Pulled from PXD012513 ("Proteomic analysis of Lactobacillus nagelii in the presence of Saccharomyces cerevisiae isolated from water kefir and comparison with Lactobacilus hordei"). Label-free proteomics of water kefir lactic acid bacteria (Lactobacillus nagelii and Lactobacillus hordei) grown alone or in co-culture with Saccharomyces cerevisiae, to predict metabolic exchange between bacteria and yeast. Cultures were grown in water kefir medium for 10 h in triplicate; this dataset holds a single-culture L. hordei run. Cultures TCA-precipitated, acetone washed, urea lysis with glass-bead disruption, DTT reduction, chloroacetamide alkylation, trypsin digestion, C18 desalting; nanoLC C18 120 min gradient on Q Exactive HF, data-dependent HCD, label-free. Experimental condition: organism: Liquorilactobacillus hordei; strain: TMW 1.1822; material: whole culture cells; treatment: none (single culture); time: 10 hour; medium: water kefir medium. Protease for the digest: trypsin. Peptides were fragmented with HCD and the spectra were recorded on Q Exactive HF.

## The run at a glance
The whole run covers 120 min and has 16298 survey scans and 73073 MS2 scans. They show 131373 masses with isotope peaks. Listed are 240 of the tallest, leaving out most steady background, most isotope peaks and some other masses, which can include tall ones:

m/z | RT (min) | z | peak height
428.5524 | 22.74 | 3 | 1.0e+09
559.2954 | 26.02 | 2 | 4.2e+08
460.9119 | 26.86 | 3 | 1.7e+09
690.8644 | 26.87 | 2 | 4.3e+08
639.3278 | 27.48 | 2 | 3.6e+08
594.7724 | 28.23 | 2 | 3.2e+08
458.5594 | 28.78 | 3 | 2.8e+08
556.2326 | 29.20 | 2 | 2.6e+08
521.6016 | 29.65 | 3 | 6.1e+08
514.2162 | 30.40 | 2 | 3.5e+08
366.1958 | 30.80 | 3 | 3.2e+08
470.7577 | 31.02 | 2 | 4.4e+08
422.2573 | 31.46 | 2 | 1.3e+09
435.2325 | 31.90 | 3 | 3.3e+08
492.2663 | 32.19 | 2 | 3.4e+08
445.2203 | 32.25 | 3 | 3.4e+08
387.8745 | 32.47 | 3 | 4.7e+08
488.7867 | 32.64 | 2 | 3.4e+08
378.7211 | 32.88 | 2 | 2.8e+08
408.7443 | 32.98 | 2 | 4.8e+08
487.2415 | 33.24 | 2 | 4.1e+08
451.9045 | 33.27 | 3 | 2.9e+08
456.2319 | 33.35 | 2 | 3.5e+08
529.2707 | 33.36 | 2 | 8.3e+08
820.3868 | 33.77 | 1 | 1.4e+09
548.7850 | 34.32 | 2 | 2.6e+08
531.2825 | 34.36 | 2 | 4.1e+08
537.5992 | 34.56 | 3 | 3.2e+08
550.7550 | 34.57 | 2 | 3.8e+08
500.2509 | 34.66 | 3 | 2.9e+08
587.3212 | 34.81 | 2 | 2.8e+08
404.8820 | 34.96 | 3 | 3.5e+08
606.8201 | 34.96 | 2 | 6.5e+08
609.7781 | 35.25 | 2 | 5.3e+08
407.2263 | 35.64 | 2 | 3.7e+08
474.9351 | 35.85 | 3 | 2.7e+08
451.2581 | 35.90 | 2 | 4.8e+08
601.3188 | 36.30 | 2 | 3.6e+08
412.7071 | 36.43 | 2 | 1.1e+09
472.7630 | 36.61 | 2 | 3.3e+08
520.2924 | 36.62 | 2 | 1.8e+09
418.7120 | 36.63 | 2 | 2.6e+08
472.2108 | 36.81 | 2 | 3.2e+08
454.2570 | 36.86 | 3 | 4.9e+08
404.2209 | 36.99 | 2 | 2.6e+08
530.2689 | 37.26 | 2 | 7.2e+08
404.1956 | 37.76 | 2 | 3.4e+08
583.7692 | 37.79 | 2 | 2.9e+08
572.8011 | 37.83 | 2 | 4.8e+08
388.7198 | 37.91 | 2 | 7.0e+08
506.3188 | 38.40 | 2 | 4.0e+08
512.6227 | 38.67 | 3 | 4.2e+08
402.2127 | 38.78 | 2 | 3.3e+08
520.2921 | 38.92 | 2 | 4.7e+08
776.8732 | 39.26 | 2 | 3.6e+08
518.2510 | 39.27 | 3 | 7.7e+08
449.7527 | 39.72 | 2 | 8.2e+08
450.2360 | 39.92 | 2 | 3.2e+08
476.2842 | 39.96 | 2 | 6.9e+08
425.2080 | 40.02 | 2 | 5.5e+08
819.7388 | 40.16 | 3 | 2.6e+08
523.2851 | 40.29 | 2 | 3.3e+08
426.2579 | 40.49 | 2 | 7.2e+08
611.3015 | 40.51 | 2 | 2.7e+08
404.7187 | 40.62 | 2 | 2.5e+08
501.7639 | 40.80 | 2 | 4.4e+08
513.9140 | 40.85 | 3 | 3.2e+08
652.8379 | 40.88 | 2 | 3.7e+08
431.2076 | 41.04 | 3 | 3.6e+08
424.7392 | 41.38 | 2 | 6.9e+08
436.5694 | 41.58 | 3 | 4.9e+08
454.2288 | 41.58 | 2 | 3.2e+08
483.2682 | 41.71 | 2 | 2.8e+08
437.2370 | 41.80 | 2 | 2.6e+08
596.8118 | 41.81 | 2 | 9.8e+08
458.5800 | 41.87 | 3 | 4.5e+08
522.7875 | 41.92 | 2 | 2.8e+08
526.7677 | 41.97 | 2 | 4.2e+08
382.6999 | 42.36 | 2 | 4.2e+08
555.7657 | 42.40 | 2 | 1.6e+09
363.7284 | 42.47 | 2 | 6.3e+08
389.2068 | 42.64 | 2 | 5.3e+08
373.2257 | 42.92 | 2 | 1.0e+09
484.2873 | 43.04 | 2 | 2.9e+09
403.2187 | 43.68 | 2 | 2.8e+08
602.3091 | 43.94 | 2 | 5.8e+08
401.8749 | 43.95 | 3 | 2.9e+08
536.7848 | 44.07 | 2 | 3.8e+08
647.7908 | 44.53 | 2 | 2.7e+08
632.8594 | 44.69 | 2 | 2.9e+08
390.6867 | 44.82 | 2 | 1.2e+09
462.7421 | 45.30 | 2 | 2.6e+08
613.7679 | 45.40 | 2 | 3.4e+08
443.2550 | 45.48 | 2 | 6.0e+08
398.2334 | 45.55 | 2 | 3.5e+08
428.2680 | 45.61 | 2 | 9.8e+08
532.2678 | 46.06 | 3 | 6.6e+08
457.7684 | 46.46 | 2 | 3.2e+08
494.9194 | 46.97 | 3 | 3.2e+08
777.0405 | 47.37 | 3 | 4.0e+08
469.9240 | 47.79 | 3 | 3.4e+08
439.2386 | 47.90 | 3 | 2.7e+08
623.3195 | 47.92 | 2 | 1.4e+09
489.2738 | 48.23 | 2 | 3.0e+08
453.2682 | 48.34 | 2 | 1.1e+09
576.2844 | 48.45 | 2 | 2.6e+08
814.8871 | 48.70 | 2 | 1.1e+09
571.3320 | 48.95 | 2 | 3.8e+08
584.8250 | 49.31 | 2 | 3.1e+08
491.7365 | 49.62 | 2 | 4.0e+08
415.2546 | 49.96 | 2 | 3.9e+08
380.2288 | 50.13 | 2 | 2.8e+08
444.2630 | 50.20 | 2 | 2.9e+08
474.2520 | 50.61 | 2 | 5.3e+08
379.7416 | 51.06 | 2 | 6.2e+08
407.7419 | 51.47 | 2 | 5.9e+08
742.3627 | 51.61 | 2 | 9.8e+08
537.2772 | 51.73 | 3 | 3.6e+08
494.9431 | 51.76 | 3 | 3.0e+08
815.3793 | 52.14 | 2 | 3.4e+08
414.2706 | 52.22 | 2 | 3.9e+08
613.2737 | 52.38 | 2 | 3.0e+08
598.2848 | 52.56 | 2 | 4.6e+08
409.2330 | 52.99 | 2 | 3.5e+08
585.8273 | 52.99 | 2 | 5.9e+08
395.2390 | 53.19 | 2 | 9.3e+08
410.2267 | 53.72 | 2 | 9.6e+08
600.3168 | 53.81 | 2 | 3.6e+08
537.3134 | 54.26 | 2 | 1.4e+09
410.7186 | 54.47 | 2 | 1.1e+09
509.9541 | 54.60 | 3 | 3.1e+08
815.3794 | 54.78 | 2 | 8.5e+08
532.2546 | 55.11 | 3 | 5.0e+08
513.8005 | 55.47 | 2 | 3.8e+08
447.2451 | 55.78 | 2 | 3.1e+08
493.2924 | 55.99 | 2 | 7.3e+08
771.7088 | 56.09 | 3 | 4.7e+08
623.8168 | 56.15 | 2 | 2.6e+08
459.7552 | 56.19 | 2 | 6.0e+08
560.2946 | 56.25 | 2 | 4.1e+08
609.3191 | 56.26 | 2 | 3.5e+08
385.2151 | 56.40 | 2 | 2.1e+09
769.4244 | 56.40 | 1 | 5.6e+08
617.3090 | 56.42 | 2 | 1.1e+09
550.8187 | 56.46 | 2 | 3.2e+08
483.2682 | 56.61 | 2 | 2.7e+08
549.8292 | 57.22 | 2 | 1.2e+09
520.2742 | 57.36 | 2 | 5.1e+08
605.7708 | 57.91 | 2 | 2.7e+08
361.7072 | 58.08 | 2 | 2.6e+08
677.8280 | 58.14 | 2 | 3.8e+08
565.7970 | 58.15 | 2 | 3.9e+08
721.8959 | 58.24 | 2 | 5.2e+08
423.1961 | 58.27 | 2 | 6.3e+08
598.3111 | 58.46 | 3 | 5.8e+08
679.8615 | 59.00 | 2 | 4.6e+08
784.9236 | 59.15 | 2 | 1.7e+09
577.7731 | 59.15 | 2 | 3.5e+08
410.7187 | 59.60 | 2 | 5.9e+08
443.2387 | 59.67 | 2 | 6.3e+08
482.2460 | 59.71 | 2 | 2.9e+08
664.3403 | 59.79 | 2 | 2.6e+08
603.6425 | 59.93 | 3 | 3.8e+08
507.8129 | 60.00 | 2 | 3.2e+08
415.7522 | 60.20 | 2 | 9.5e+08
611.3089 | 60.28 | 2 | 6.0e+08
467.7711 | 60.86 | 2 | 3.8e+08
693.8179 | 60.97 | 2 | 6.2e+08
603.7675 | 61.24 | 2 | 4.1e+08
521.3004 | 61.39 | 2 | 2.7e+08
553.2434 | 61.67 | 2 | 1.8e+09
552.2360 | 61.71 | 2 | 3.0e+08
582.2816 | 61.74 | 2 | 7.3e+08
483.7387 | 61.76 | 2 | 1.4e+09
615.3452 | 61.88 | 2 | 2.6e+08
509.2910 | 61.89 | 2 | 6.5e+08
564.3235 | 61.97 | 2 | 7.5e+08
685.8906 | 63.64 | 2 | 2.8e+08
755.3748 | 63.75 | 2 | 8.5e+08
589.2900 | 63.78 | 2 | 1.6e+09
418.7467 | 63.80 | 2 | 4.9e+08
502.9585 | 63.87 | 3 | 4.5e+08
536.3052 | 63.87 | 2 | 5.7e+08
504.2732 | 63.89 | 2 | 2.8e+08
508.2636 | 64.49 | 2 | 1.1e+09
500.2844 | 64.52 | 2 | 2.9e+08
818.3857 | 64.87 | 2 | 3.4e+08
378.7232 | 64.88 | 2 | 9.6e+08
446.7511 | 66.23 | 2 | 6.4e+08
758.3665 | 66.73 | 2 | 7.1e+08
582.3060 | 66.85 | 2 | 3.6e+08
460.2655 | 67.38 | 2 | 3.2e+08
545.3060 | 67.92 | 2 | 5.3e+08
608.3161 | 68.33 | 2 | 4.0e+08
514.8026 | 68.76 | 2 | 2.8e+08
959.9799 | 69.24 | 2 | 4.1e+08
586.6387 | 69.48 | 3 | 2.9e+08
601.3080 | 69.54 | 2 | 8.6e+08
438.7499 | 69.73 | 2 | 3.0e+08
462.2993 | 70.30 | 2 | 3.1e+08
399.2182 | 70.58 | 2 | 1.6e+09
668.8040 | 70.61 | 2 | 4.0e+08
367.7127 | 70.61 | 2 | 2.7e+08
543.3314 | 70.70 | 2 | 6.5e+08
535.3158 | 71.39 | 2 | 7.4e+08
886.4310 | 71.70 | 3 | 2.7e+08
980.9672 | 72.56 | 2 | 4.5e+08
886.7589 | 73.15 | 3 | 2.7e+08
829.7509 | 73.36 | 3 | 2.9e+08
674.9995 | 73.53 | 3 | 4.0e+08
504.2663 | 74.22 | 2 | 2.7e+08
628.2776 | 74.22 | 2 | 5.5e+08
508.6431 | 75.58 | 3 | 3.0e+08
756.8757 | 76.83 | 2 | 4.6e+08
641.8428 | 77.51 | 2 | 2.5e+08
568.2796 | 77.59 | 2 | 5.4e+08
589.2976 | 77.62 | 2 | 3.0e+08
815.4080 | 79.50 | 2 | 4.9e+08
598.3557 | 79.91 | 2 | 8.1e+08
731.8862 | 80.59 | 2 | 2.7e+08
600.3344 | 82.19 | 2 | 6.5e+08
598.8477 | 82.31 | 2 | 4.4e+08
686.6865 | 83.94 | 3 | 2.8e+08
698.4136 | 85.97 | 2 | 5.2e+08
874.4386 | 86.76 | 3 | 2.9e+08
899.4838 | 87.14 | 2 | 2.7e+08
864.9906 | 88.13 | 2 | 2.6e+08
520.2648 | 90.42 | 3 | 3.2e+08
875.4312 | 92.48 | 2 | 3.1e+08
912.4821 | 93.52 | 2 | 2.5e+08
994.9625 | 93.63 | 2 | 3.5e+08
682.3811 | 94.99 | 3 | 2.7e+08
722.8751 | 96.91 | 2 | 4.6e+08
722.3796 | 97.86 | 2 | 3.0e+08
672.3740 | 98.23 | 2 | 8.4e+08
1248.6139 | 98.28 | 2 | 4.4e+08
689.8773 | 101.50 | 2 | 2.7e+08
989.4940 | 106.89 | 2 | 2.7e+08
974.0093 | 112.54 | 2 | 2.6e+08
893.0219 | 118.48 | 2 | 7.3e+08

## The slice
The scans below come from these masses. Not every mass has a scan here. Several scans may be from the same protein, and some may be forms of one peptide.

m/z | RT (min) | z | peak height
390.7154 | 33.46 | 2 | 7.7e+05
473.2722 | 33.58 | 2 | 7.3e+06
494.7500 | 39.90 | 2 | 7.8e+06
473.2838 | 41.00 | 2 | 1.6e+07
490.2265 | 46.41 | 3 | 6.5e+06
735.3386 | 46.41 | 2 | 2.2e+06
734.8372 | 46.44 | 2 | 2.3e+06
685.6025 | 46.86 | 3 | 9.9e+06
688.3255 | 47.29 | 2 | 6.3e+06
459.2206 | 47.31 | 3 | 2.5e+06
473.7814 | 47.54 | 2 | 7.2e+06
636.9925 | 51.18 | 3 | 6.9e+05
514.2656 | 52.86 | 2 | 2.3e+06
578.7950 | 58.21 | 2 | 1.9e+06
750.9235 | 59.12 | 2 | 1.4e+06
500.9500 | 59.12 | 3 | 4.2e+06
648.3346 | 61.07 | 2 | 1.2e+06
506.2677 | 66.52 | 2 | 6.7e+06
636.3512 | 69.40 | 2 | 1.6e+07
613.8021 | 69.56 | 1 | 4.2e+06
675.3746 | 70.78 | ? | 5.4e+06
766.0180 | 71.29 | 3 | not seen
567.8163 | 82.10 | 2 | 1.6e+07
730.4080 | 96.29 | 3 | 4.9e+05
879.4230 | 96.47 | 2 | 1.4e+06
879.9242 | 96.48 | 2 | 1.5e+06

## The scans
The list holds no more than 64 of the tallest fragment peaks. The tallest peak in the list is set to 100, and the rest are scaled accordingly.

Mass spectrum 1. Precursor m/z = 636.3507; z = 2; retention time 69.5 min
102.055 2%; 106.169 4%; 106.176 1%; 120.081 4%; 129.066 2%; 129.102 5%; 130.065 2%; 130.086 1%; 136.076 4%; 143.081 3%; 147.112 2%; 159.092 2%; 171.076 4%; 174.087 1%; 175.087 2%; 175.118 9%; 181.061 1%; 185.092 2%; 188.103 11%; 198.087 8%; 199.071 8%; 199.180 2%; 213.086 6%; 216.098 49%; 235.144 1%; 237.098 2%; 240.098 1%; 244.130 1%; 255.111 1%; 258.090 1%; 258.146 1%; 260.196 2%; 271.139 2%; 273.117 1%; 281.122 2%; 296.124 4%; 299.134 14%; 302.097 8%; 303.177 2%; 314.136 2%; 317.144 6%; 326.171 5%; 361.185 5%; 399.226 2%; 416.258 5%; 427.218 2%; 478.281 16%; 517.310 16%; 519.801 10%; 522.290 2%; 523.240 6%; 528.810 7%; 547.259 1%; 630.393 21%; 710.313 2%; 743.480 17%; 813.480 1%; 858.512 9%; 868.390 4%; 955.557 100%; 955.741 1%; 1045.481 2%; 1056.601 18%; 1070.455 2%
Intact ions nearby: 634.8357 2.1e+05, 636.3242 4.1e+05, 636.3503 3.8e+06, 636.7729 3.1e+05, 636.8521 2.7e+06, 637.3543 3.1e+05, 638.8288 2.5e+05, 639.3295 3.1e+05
Interpreted peaks:
- 175.118: y1
- 185.092: internal PD-CO
- 188.103: a2
- 198.087: b2-H2O
- 199.071: b2-NH3
- 213.086: internal PD
- 216.098: b2
- 296.124: internal TPD-H2O
- 299.134: b3-H2O
- 303.177: y2
- 314.136: internal TPD
- 317.144: b3
- 326.171: internal PDI
- 416.258: y3
- 427.218: internal TPDI
- 478.281: y8^2
- 517.310: y4
- 519.801: y9-H2O^2
- 528.810: y9^2
- 630.393: y5
- 743.480: y6
- 858.512: y7
- 955.557: y8
- 1056.601: y9
Peptide matches:
  NTTPDIITLQR - confident, 99%

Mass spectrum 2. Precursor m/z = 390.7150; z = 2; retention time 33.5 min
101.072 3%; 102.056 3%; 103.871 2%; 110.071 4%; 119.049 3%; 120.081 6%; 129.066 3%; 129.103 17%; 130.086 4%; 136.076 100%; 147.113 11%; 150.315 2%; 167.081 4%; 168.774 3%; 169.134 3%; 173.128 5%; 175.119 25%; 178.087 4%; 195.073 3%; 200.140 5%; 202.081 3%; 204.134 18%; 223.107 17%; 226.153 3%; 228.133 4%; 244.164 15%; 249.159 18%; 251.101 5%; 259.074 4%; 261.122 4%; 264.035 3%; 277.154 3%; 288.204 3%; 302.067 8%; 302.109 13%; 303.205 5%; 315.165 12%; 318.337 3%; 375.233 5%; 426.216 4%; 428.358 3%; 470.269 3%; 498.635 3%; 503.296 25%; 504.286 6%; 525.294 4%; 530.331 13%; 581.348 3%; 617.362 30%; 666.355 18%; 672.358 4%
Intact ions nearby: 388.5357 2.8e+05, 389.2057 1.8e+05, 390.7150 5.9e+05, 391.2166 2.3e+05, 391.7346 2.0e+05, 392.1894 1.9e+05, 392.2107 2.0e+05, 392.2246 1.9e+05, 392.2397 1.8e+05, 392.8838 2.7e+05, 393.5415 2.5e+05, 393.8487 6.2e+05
Interpreted peaks:
- 129.103: y1-H2O
- 130.086: y1-NH3
- 136.076: imm(Y)
- 147.113: y1
- 200.140: internal NL-CO
- 202.081: internal SN
- 204.134: y2
- 223.107: a2
- 228.133: internal NL
- 251.101: b2
- 303.205: y3
- 315.165: internal SNL
- 530.331: y5
- 617.362: y6
Peptide matches:
  YSNLVGK - probable, 95%

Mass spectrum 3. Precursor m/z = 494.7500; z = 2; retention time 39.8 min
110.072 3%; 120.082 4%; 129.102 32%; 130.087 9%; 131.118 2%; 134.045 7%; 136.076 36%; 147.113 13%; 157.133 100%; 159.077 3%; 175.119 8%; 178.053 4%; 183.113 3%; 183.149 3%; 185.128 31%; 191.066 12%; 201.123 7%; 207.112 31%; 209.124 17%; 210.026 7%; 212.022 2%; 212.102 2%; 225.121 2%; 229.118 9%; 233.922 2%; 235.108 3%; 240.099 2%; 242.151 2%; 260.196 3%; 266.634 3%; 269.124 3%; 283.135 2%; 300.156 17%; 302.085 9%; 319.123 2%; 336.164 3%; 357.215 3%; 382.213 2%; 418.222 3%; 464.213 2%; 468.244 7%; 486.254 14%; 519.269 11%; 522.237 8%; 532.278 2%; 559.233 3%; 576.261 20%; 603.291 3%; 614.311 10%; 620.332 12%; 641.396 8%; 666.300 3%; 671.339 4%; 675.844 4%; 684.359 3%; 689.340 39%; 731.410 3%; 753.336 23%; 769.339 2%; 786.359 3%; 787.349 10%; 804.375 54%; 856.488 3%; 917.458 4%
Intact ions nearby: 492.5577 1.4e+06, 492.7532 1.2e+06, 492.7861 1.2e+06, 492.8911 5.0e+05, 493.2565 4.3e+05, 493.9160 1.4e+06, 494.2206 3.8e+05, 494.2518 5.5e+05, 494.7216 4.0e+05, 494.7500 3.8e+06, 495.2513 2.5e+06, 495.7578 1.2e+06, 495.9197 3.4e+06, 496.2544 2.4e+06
Interpreted peaks:
- 134.045: y1
- 157.133: a2
- 185.128: b2
- 191.066: y2
- 201.123: internal LD-CO
- 229.118: internal LD
- 300.156: b3
- 319.123: y3
- 357.215: internal DLK
- 486.254: internal DLKE
- 559.233: y5-NH3
- 576.261: y5
- 671.339: y6-H2O
- 689.340: y6
- 786.359: y7-H2O
- 787.349: y7-NH3
- 804.375: y7
- 917.458: y8
Peptide matches:
  ALDLKEQGD - confident, 99%

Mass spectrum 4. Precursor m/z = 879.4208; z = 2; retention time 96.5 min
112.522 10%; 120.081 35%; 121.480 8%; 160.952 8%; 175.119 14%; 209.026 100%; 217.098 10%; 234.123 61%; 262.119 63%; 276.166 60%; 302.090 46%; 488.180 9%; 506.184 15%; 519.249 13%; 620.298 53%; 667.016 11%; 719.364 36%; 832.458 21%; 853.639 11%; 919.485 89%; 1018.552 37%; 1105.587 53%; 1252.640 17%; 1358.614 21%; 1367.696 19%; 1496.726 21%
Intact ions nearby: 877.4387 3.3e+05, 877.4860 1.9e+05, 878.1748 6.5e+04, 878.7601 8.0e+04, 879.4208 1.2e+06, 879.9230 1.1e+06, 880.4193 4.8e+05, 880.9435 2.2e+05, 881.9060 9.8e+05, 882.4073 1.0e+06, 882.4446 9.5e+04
Interpreted peaks:
- 120.081: imm(F)
- 175.119: y1
- 234.123: a2
- 262.119: b2
- 276.166: y2
- 488.180: b4-H2O
- 506.184: b4
- 519.249: y4
- 620.298: y5
- 719.364: y6
- 832.458: y7
- 919.485: y8
- 1018.552: y9
- 1105.587: y10
- 1252.640: y11
- 1367.696: y12
- 1496.726: y13
Peptide matches:
  NFEDFSVSLVTQDTR - confident, 99%

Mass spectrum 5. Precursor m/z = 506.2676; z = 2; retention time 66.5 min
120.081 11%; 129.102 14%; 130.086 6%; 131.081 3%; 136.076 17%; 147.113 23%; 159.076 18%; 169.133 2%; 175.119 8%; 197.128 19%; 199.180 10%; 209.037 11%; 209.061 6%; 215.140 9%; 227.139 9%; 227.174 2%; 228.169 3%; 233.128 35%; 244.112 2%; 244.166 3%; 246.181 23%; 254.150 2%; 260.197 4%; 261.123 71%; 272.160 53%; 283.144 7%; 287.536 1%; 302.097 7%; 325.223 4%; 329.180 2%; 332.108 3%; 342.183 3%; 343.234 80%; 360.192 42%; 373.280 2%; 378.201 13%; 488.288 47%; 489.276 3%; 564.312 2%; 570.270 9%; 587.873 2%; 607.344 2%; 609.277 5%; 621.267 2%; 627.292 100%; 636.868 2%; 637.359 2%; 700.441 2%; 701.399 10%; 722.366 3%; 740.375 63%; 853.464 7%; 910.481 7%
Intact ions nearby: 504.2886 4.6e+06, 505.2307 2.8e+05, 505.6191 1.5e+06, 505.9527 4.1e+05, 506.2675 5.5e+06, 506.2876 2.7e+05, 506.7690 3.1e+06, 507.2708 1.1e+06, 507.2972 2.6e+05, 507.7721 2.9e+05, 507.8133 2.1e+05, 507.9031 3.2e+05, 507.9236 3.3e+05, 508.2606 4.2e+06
Interpreted peaks:
- 131.081: a2
- 136.076: imm(Y)
- 159.076: b2
- 175.119: y1
- 244.166: a3
- 254.150: b3-H2O
- 272.160: b3
- 570.270: y4
- 609.277: y5-H2O
- 627.292: y5
- 722.366: y6-H2O
- 740.375: y6
- 853.464: y7
- 910.481: y8
Peptide matches:
  TGLIGTMYR - confident, 99%

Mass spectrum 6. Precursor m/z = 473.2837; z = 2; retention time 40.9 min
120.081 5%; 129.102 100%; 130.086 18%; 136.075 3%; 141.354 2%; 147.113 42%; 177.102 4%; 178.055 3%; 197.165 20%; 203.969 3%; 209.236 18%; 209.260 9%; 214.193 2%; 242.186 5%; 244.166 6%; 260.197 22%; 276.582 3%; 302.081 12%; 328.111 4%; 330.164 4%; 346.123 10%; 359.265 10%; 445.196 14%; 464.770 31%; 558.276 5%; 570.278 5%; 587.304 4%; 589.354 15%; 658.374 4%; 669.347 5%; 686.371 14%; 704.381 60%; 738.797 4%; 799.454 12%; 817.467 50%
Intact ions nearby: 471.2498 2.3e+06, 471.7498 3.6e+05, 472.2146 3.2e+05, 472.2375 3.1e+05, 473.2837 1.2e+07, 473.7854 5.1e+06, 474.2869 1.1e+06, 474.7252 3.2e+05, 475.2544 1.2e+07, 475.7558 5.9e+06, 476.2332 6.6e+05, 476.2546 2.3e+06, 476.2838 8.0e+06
Interpreted peaks:
- 129.102: y1-H2O
- 130.086: y1-NH3
- 147.113: y1
- 214.193: a2
- 242.186: b2
- 260.197: y2
- 328.111: internal DTE-H2O
- 330.164: internal IDT
- 346.123: internal DTE
- 359.265: y3
- 445.196: internal DTEV
- 464.770: precursor-NH3^2
- 570.278: b5-NH3
- 587.304: b5
- 589.354: y5
- 658.374: a6
- 669.347: b6-NH3
- 686.371: b6
- 704.381: y6
- 799.454: b7
- 817.467: y7
Peptide matches:
  KIDTEVLK - confident, 99%

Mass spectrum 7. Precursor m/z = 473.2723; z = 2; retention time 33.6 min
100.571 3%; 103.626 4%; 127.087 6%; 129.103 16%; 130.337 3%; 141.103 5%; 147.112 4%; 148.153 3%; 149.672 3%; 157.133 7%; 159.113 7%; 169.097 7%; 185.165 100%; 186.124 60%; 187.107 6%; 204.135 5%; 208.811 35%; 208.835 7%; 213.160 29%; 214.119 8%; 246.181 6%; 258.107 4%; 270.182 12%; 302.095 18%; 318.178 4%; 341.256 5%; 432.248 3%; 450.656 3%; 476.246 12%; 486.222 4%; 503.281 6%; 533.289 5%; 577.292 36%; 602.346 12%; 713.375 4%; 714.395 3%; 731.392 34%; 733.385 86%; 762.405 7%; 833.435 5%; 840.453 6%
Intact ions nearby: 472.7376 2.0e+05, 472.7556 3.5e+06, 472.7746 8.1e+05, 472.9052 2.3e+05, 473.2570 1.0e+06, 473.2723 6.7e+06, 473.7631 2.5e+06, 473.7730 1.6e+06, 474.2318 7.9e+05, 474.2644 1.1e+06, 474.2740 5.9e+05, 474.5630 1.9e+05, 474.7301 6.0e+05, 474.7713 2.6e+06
Interpreted peaks:
- 129.103: y1-H2O
- 147.112: y1
- 185.165: a2
- 186.124: y2-H2O
- 187.107: y2-NH3
- 204.135: y2
- 213.160: b2
- 270.182: b3
- 318.178: y3
- 476.246: y5
- 577.292: y6
- 733.385: y8
Peptide matches:
  VIGVTGTNGK - confident, 99%

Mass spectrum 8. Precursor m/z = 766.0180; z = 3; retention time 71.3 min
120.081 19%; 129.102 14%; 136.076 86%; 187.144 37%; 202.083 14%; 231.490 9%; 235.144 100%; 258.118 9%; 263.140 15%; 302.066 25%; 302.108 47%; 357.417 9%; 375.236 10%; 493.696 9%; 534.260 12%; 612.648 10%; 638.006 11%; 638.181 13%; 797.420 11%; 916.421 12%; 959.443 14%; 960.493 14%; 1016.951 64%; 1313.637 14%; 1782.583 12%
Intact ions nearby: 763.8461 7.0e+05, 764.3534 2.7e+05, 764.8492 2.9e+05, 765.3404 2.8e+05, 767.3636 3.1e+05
Interpreted peaks:
- 136.076: imm(Y)
- 202.083: internal NS
- 235.144: a2
- 263.140: b2
- 534.260: y5
- 959.443: y18^2
- 960.493: y9
- 1016.951: y19^2
- 1313.637: y12
Peptide matches:
  VYDSDSDSITDHAELLANSSR selected as M+1 - probable, 90%

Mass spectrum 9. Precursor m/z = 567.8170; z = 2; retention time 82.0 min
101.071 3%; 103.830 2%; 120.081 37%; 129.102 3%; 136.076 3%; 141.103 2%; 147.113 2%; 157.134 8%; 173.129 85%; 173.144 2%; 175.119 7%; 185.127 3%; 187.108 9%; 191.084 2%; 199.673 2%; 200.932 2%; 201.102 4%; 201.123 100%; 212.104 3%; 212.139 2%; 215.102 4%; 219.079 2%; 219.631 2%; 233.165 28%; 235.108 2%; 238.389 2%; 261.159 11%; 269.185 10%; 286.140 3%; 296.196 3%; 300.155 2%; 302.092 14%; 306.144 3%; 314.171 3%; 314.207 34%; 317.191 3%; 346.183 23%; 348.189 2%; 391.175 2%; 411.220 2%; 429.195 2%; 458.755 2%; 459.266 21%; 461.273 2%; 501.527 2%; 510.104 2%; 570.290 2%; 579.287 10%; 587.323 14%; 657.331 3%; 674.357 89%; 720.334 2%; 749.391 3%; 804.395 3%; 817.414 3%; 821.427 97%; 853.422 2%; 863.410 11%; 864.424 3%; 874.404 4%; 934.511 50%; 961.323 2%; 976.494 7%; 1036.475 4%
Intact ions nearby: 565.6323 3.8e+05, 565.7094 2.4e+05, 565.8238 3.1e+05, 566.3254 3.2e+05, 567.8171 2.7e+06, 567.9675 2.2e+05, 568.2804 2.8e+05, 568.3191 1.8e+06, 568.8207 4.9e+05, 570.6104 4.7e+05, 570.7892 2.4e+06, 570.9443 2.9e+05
Interpreted peaks:
- 101.071: imm(Q)
- 120.081: imm(F)
- 173.129: a2
- 175.119: y1
- 201.123: b2
- 233.165: internal LF-CO
- 235.108: internal FS
- 261.159: internal LF
- 296.196: b3-H2O
- 314.207: b3
- 346.183: y3
- 348.189: internal LFS
- 411.220: y7^2
- 458.755: y8-H2O^2
- 459.266: y4
- 461.273: b4
- 587.323: y5
- 657.331: y6-NH3
- 674.357: y6
- 804.395: y7-NH3
- 821.427: y7
- 934.511: y8
Peptide matches:
  SLLFSQLGNR - confident, 99%

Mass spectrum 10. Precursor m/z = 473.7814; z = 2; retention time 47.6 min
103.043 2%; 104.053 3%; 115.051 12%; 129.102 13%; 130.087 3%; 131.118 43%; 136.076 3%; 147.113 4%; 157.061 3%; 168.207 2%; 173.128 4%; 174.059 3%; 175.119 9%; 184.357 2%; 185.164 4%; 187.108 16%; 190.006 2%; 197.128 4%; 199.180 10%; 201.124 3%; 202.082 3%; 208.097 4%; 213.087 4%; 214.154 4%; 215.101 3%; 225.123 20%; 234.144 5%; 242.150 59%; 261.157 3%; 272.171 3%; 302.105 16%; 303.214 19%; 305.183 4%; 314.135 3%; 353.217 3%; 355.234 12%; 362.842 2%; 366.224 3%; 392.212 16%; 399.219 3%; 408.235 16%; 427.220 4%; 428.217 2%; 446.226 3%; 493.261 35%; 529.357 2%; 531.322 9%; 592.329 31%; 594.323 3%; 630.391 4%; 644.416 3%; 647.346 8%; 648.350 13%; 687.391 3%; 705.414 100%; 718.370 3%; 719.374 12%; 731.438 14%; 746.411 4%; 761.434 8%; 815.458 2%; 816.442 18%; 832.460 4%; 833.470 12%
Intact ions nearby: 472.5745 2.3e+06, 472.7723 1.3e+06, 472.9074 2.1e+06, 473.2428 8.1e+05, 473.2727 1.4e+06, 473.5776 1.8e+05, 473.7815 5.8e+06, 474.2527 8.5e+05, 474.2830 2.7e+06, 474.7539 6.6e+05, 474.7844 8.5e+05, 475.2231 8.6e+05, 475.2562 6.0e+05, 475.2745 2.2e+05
Interpreted peaks:
- 129.102: y1-H2O
- 130.087: y1-NH3
- 147.113: y1
- 173.128: internal VT-CO
- 201.124: internal VT
- 214.154: a2
- 225.123: b2-NH3
- 234.144: y2
- 242.150: b2
- 305.183: y3
- 355.234: b3
- 392.212: y4
- 408.235: y8-H2O^2
- 493.261: y5
- 592.329: y6
- 705.414: y7
- 815.458: y8-H2O
- 816.442: y8-NH3
- 833.470: y8
Peptide matches:
  LQLVTSASK - confident, 99%

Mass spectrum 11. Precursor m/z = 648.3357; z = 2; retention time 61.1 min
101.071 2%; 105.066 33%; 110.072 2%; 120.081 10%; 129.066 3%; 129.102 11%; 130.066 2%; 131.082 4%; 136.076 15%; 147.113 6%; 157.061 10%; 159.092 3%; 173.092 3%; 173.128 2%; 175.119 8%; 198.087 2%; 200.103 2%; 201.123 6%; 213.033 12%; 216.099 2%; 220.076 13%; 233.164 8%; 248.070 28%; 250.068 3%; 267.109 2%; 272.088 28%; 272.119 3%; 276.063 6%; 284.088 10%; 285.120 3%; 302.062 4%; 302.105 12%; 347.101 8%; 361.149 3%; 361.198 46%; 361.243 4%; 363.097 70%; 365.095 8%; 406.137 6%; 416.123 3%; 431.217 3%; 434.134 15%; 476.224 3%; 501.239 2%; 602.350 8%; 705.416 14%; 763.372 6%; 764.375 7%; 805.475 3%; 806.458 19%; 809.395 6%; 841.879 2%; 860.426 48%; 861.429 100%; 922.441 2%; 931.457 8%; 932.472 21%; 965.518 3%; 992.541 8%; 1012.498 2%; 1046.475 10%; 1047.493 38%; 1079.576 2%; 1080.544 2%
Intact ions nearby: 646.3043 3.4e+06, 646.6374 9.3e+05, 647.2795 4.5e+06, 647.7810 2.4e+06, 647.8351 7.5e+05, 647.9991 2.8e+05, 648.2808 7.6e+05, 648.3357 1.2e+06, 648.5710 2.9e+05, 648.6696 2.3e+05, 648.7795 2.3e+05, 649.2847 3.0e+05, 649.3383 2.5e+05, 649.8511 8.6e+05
Interpreted peaks:
- 101.071: a2
- 129.066: b2
- 129.102: y1-H2O
- 147.113: y1
- 159.092: imm(W)
- 198.087: b3-H2O
- 216.099: b3
- 285.120: b4-H2O
- 361.243: y3
- 705.416: y7
- 806.458: y8
- 992.541: y9
- 1079.576: y10
Peptide matches:
  AGSSWTGSTVTLK selected as M+1 - probable, 90%

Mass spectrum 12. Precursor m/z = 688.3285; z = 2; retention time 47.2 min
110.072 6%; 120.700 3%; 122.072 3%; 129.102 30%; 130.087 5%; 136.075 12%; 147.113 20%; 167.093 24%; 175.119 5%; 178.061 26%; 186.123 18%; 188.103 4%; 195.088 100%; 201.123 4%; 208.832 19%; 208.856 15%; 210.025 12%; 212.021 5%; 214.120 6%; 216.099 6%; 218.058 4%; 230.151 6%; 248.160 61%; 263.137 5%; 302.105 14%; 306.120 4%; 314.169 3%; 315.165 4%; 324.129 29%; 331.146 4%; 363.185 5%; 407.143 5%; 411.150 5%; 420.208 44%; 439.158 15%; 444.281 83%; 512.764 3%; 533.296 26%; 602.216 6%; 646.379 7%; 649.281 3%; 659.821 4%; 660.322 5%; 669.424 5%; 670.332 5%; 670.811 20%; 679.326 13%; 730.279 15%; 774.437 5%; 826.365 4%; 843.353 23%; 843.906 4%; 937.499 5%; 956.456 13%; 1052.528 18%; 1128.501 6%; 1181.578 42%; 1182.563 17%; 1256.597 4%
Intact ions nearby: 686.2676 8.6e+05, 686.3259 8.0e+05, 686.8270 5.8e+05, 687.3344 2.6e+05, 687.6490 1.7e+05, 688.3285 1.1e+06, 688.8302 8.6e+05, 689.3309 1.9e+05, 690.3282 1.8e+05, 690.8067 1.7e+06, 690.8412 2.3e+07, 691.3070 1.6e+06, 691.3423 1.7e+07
Interpreted peaks:
- 110.072: imm(H)
- 129.102: y1-H2O
- 130.087: y1-NH3
- 136.075: imm(Y)
- 147.113: y1
- 167.093: a2
- 195.088: b2
- 230.151: y2-H2O
- 248.160: y2
- 306.120: b3-H2O
- 324.129: b3
- 363.185: y3
- 420.208: y4
- 439.158: b4
- 533.296: y5
- 602.216: b5
- 646.379: y6
- 659.821: y11^2
- 660.322: y11^2 13C
- 679.326: precursor-H2O^2
- 730.279: b6
- 774.437: y7
- 843.353: b7
- 937.499: y8
- 956.456: b8
- 1052.528: y9
- 1128.501: b10
- 1181.578: y10
Peptide matches:
  GHEDYQIIGDTK - confident, 99%

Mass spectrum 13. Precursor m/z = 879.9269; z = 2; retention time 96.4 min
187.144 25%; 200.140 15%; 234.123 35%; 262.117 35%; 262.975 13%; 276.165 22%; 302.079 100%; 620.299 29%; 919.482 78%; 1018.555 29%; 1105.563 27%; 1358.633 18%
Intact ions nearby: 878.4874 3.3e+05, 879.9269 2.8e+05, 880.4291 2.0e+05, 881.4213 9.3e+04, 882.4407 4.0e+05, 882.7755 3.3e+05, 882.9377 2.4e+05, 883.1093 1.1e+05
Interpreted peaks:
- 234.123: a2
- 262.117: b2
- 276.165: y2
- 620.299: y5
- 919.482: y8
- 1018.555: y9
- 1105.563: y10
Peptide matches:
  NFEDFSVSLVTQDTR selected as M+1 - probable, 90%

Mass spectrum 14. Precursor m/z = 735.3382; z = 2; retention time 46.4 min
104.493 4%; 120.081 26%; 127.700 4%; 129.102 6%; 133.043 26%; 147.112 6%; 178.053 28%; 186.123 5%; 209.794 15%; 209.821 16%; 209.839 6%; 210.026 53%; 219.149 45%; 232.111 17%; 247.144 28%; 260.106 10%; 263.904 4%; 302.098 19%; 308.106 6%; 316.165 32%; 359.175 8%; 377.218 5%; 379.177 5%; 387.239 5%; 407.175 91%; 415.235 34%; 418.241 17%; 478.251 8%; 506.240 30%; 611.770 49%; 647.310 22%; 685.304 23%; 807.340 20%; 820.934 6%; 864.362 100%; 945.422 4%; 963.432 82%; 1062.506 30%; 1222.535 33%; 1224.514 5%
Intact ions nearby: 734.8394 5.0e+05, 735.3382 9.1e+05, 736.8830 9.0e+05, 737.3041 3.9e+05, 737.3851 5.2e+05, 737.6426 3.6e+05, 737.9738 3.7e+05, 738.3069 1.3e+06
Interpreted peaks:
- 120.081: imm(F)
- 129.102: y1-H2O
- 133.043: imm(C(cam))
- 147.112: y1
- 219.149: a2
- 232.111: internal C[+57.0215]V-CO
- 247.144: b2
- 260.106: internal C[+57.0215]V
- 308.106: internal FC[+57.0215]
- 359.175: internal C[+57.0215]VV
- 379.177: a3
- 407.175: b3
- 418.241: y3
- 478.251: a4
- 506.240: b4
- 611.770: y11^2
- 647.310: y6
- 685.304: y12^2
- 807.340: y7
- 864.362: y8
- 945.422: y9-H2O
- 963.432: y9
- 1062.506: y10
- 1222.535: y11
Peptide matches:
  VFC[+57.0215]VVGC[+57.0215]GGDRDK selected as M+1 - confident, 99%

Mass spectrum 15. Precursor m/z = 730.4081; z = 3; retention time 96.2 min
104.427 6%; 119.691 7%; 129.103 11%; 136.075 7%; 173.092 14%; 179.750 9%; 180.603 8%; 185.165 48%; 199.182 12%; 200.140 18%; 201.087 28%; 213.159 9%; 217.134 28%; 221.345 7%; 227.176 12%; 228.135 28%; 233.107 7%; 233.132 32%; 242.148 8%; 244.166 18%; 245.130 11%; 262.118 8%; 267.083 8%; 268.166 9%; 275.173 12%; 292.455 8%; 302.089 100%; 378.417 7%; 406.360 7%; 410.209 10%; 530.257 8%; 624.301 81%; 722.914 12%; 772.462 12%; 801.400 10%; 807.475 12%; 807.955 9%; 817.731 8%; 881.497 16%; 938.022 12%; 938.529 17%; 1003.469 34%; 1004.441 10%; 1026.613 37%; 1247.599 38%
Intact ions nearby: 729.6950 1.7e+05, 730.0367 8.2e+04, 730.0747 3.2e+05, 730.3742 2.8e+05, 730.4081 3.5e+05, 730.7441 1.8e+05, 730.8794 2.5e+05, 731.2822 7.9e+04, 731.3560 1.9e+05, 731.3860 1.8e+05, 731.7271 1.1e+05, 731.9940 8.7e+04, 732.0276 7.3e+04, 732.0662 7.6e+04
Interpreted peaks:
- 129.103: y1-H2O
- 173.092: a2
- 201.087: b2
- 275.173: y3
- 410.209: b4-H2O
- 807.475: y16^2
- 938.022: y18^2
- 938.529: y18^2 13C
- 1026.613: y10
Peptide matches:
  EAINFAVAM[+15.9949]AKPTDIVLIAGK selected as M+1 - likely, 75%

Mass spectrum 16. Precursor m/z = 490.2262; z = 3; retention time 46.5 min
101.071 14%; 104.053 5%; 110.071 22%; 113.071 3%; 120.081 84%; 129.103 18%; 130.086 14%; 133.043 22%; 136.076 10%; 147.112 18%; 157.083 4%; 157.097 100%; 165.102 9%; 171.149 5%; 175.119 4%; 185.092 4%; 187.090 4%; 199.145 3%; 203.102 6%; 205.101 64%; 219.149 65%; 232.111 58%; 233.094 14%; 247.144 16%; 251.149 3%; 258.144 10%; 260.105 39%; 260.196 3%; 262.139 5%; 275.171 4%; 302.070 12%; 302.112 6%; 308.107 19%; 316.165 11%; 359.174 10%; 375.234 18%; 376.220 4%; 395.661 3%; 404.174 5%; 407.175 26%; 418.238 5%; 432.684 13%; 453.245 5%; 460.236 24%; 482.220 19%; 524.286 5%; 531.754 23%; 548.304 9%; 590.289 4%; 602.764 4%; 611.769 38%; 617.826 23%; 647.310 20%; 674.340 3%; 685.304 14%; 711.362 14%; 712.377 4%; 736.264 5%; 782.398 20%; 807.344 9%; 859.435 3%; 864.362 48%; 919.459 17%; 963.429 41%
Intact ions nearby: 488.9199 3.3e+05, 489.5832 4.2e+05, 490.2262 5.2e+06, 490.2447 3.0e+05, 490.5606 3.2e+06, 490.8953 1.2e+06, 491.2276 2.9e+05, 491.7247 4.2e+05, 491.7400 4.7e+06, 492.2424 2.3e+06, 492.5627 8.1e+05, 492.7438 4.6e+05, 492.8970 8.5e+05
Interpreted peaks:
- 120.081: imm(F)
- 129.103: y1-H2O
- 130.086: y1-NH3
- 133.043: imm(C(cam))
- 147.112: y1
- 157.097: internal VG
- 171.149: internal VV-CO
- 199.145: internal VV
- 219.149: a2
- 232.111: internal C[+57.0215]V-CO
- 247.144: b2
- 260.105: internal C[+57.0215]V
- 262.139: y2
- 308.107: internal FC[+57.0215]
- 359.174: internal C[+57.0215]VV
- 395.661: y7-NH3^2
- 404.174: y7^2
- 407.175: b3
- 418.238: y3
- 432.684: y8^2
- 482.220: y9^2
- 531.754: y10^2
- 590.289: y5
- 602.764: y11-H2O^2
- 611.769: y11^2
- 647.310: y6
- 685.304: y12^2
- 807.344: y7
- 864.362: y8
- 963.429: y9
Peptide matches:
  VFC[+57.0215]VVGC[+57.0215]GGDRDK - confident, 99%

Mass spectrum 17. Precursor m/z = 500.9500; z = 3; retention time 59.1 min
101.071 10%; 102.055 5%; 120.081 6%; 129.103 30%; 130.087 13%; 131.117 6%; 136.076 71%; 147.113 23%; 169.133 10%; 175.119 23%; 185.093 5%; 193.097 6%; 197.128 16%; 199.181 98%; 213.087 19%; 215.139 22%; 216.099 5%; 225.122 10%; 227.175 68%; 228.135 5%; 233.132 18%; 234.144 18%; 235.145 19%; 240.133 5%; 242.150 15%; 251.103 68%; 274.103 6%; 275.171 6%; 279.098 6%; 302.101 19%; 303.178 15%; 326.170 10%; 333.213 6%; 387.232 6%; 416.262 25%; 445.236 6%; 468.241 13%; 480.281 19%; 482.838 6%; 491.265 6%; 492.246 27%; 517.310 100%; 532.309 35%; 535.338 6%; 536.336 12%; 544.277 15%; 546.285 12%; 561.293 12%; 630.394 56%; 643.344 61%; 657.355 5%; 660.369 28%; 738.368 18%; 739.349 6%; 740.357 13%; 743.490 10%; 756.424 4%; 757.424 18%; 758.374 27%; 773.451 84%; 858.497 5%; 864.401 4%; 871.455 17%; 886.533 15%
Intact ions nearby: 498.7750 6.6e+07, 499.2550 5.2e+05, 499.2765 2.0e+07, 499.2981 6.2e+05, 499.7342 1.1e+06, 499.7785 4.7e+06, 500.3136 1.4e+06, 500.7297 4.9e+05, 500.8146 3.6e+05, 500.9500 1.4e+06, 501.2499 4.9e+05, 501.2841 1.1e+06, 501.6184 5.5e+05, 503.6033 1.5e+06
Relative to scan 1, this peptide measures about 229.14 Da heavier. The peaks in common include scan 1's y1, y2, y3, y4, y5, y6 and y7. Shifted by that mass: scan 1's b2 to 445.236 (b4 here), b3 to 546.285 (b5 here).
Interpreted peaks:
- 101.071: imm(Q)
- 175.119: y1
- 303.178: y2
- 326.170: internal PDI
- 416.262: y3
- 445.236: b4
- 517.310: y4
- 546.285: b5
- 630.394: y5
- 643.344: b6
- 740.357: b7-H2O
- 743.490: y6
- 758.374: b7
- 858.497: y7
- 871.455: b8
Peptide matches:
  TKNTTPDIITLQR - confident, 99%

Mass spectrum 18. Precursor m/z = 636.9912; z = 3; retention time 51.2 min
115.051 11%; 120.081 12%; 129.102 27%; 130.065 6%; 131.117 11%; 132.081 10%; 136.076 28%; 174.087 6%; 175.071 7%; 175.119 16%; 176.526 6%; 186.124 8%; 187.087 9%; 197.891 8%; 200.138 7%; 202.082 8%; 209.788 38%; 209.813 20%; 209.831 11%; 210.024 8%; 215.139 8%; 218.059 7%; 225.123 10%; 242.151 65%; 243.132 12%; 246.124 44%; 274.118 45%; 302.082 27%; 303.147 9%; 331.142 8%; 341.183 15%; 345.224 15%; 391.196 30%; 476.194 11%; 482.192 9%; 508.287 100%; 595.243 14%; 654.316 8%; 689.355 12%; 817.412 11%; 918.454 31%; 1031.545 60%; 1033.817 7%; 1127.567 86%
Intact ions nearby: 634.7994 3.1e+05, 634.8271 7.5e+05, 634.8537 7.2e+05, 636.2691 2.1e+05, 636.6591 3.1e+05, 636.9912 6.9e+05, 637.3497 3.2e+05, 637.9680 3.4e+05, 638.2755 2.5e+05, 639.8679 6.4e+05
Interpreted peaks: none
Peptide matches: not identified

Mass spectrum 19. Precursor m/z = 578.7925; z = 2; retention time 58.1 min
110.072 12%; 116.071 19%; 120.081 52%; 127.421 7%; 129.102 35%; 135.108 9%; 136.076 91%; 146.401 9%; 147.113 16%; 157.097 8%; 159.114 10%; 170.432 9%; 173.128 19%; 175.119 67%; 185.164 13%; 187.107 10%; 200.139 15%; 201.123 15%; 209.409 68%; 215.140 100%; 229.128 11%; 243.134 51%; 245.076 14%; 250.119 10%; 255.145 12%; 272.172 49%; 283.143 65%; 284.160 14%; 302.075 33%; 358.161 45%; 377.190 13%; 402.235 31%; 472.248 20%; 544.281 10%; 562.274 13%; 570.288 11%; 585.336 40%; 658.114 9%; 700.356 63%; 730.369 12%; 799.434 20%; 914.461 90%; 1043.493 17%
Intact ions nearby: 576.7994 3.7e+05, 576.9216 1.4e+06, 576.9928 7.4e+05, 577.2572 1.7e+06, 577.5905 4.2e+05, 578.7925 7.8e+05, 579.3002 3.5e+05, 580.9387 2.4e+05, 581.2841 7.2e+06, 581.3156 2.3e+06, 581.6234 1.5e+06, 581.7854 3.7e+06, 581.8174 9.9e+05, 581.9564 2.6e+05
Interpreted peaks:
- 175.119: y1
- 215.140: a2
- 243.134: b2
- 245.076: internal ED
- 255.145: y2-NH3
- 272.172: y2
- 358.161: b3
- 472.248: y4
- 570.288: precursor-NH3^2
- 585.336: y5
- 700.356: y6
- 799.434: y7
- 914.461: y8
- 1043.493: y9
Peptide matches:
  LEDVDIAEPR - probable, 90%

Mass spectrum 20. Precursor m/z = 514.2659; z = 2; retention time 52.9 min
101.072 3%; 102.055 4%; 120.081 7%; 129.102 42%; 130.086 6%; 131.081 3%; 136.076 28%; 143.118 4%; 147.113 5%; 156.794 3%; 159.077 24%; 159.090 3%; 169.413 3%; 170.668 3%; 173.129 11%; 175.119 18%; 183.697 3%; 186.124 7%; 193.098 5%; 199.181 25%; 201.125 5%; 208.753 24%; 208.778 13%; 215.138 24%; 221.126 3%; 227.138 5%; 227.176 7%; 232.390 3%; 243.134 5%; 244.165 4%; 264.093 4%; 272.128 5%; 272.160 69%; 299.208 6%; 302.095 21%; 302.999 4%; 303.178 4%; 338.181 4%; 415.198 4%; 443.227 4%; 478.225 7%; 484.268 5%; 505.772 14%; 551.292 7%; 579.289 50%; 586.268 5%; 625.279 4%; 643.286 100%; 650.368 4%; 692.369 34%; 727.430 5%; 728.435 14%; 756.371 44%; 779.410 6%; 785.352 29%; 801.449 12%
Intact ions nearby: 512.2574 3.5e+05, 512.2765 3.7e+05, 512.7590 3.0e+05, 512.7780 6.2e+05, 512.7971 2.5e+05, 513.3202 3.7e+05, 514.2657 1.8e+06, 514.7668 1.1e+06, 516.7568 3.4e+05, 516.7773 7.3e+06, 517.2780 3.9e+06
Against scan 5, the neutral mass is about 16.00 Da heavier. Shared peaks include scan 5's b2, b3 and y1. Moved by the same mass: that scan's y4 to 586.268, y5 to 643.286, y6 to 756.371.
Interpreted peaks:
- 131.081: a2
- 136.076: imm(Y)
- 159.077: b2
- 175.119: y1
- 244.165: a3
- 272.160: b3
- 338.181: y2
- 579.289: y5-CH4SO
- 586.268: y4
- 625.279: y5-H2O
- 643.286: y5
- 692.369: y6-CH4SO
- 756.371: y6
Peptide matches:
  TGLIGTM[+15.9949]YR - confident, 99%

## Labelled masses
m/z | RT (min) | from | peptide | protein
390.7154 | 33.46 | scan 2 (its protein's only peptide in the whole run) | YSNLVGK | Peptidoglycan hydrolase (A0A3S6QR93) (rests on one peptide)
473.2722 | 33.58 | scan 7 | VIGVTGTNGK | murE
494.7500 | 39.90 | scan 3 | ALDLKEQGD | murE
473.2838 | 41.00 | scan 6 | KIDTEVLK | murE
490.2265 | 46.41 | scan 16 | VFC[+57.0215]VVGC[+57.0215]GGDRDK | murE
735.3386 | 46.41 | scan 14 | VFC[+57.0215]VVGC[+57.0215]GGDRDK selected as M+1 | murE
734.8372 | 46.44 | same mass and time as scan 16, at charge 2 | VFC[+57.0215]VVGC[+57.0215]GGDRDK | murE
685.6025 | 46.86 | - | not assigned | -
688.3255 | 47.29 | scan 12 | GHEDYQIIGDTK | murE
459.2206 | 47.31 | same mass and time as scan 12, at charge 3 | GHEDYQIIGDTK | murE
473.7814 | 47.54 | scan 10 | LQLVTSASK | murE
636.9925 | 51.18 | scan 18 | not assigned | -
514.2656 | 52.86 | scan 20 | TGLIGTM[+15.9949]YR | murE
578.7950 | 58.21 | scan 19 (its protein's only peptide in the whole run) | LEDVDIAEPR | Butanediol dehydrogenase (A0A3Q8CAH8) (rests on one peptide)
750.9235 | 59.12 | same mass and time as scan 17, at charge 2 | TKNTTPDIITLQR | murE
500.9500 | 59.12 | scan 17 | TKNTTPDIITLQR | murE
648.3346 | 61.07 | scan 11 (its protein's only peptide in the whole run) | AGSSWTGSTVTLK selected as M+1 | Peptidoglycan hydrolase (A0A3S6QR93) (rests on one peptide)
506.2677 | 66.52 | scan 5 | TGLIGTMYR | murE
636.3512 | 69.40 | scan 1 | NTTPDIITLQR | murE
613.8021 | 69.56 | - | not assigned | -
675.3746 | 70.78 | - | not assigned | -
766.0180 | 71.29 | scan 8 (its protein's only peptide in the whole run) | VYDSDSDSITDHAELLANSSR selected as M+1 | Peptidoglycan hydrolase (A0A3S6QR93) (rests on one peptide)
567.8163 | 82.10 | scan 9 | SLLFSQLGNR | murE
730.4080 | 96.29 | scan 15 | EAINFAVAM[+15.9949]AKPTDIVLIAGK selected as M+1 (uncertain) | murE, if the peptide is right
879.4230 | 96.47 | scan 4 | NFEDFSVSLVTQDTR | murE
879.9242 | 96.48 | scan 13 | NFEDFSVSLVTQDTR selected as M+1 | murE

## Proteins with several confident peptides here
- Scans 1, 3, 4, 5, 6, 7, 9, 10, 12, 13, 14, 16, 17 and 20: 11 peptides of UDP-N-acetylmuramoyl-L-alanyl-D-glutamate--2,6-diaminopimelate ligase (murE, A0A3S6QQ19, Liquorilactobacillus hordei). These scans cover residues 19-33, 106-115, 133-162, 221-230, 340-348, 377-389, 464-475 and 487-495 of its 495 residues. Scan 15 may belong here too.
- Scans 2, 8 and 11: 3 peptides of Peptidoglycan hydrolase (BSQ49_10650, A0A3S6QR93, Liquorilactobacillus hordei). These scans cover residues 365-377 and 395-422 of its 768 residues.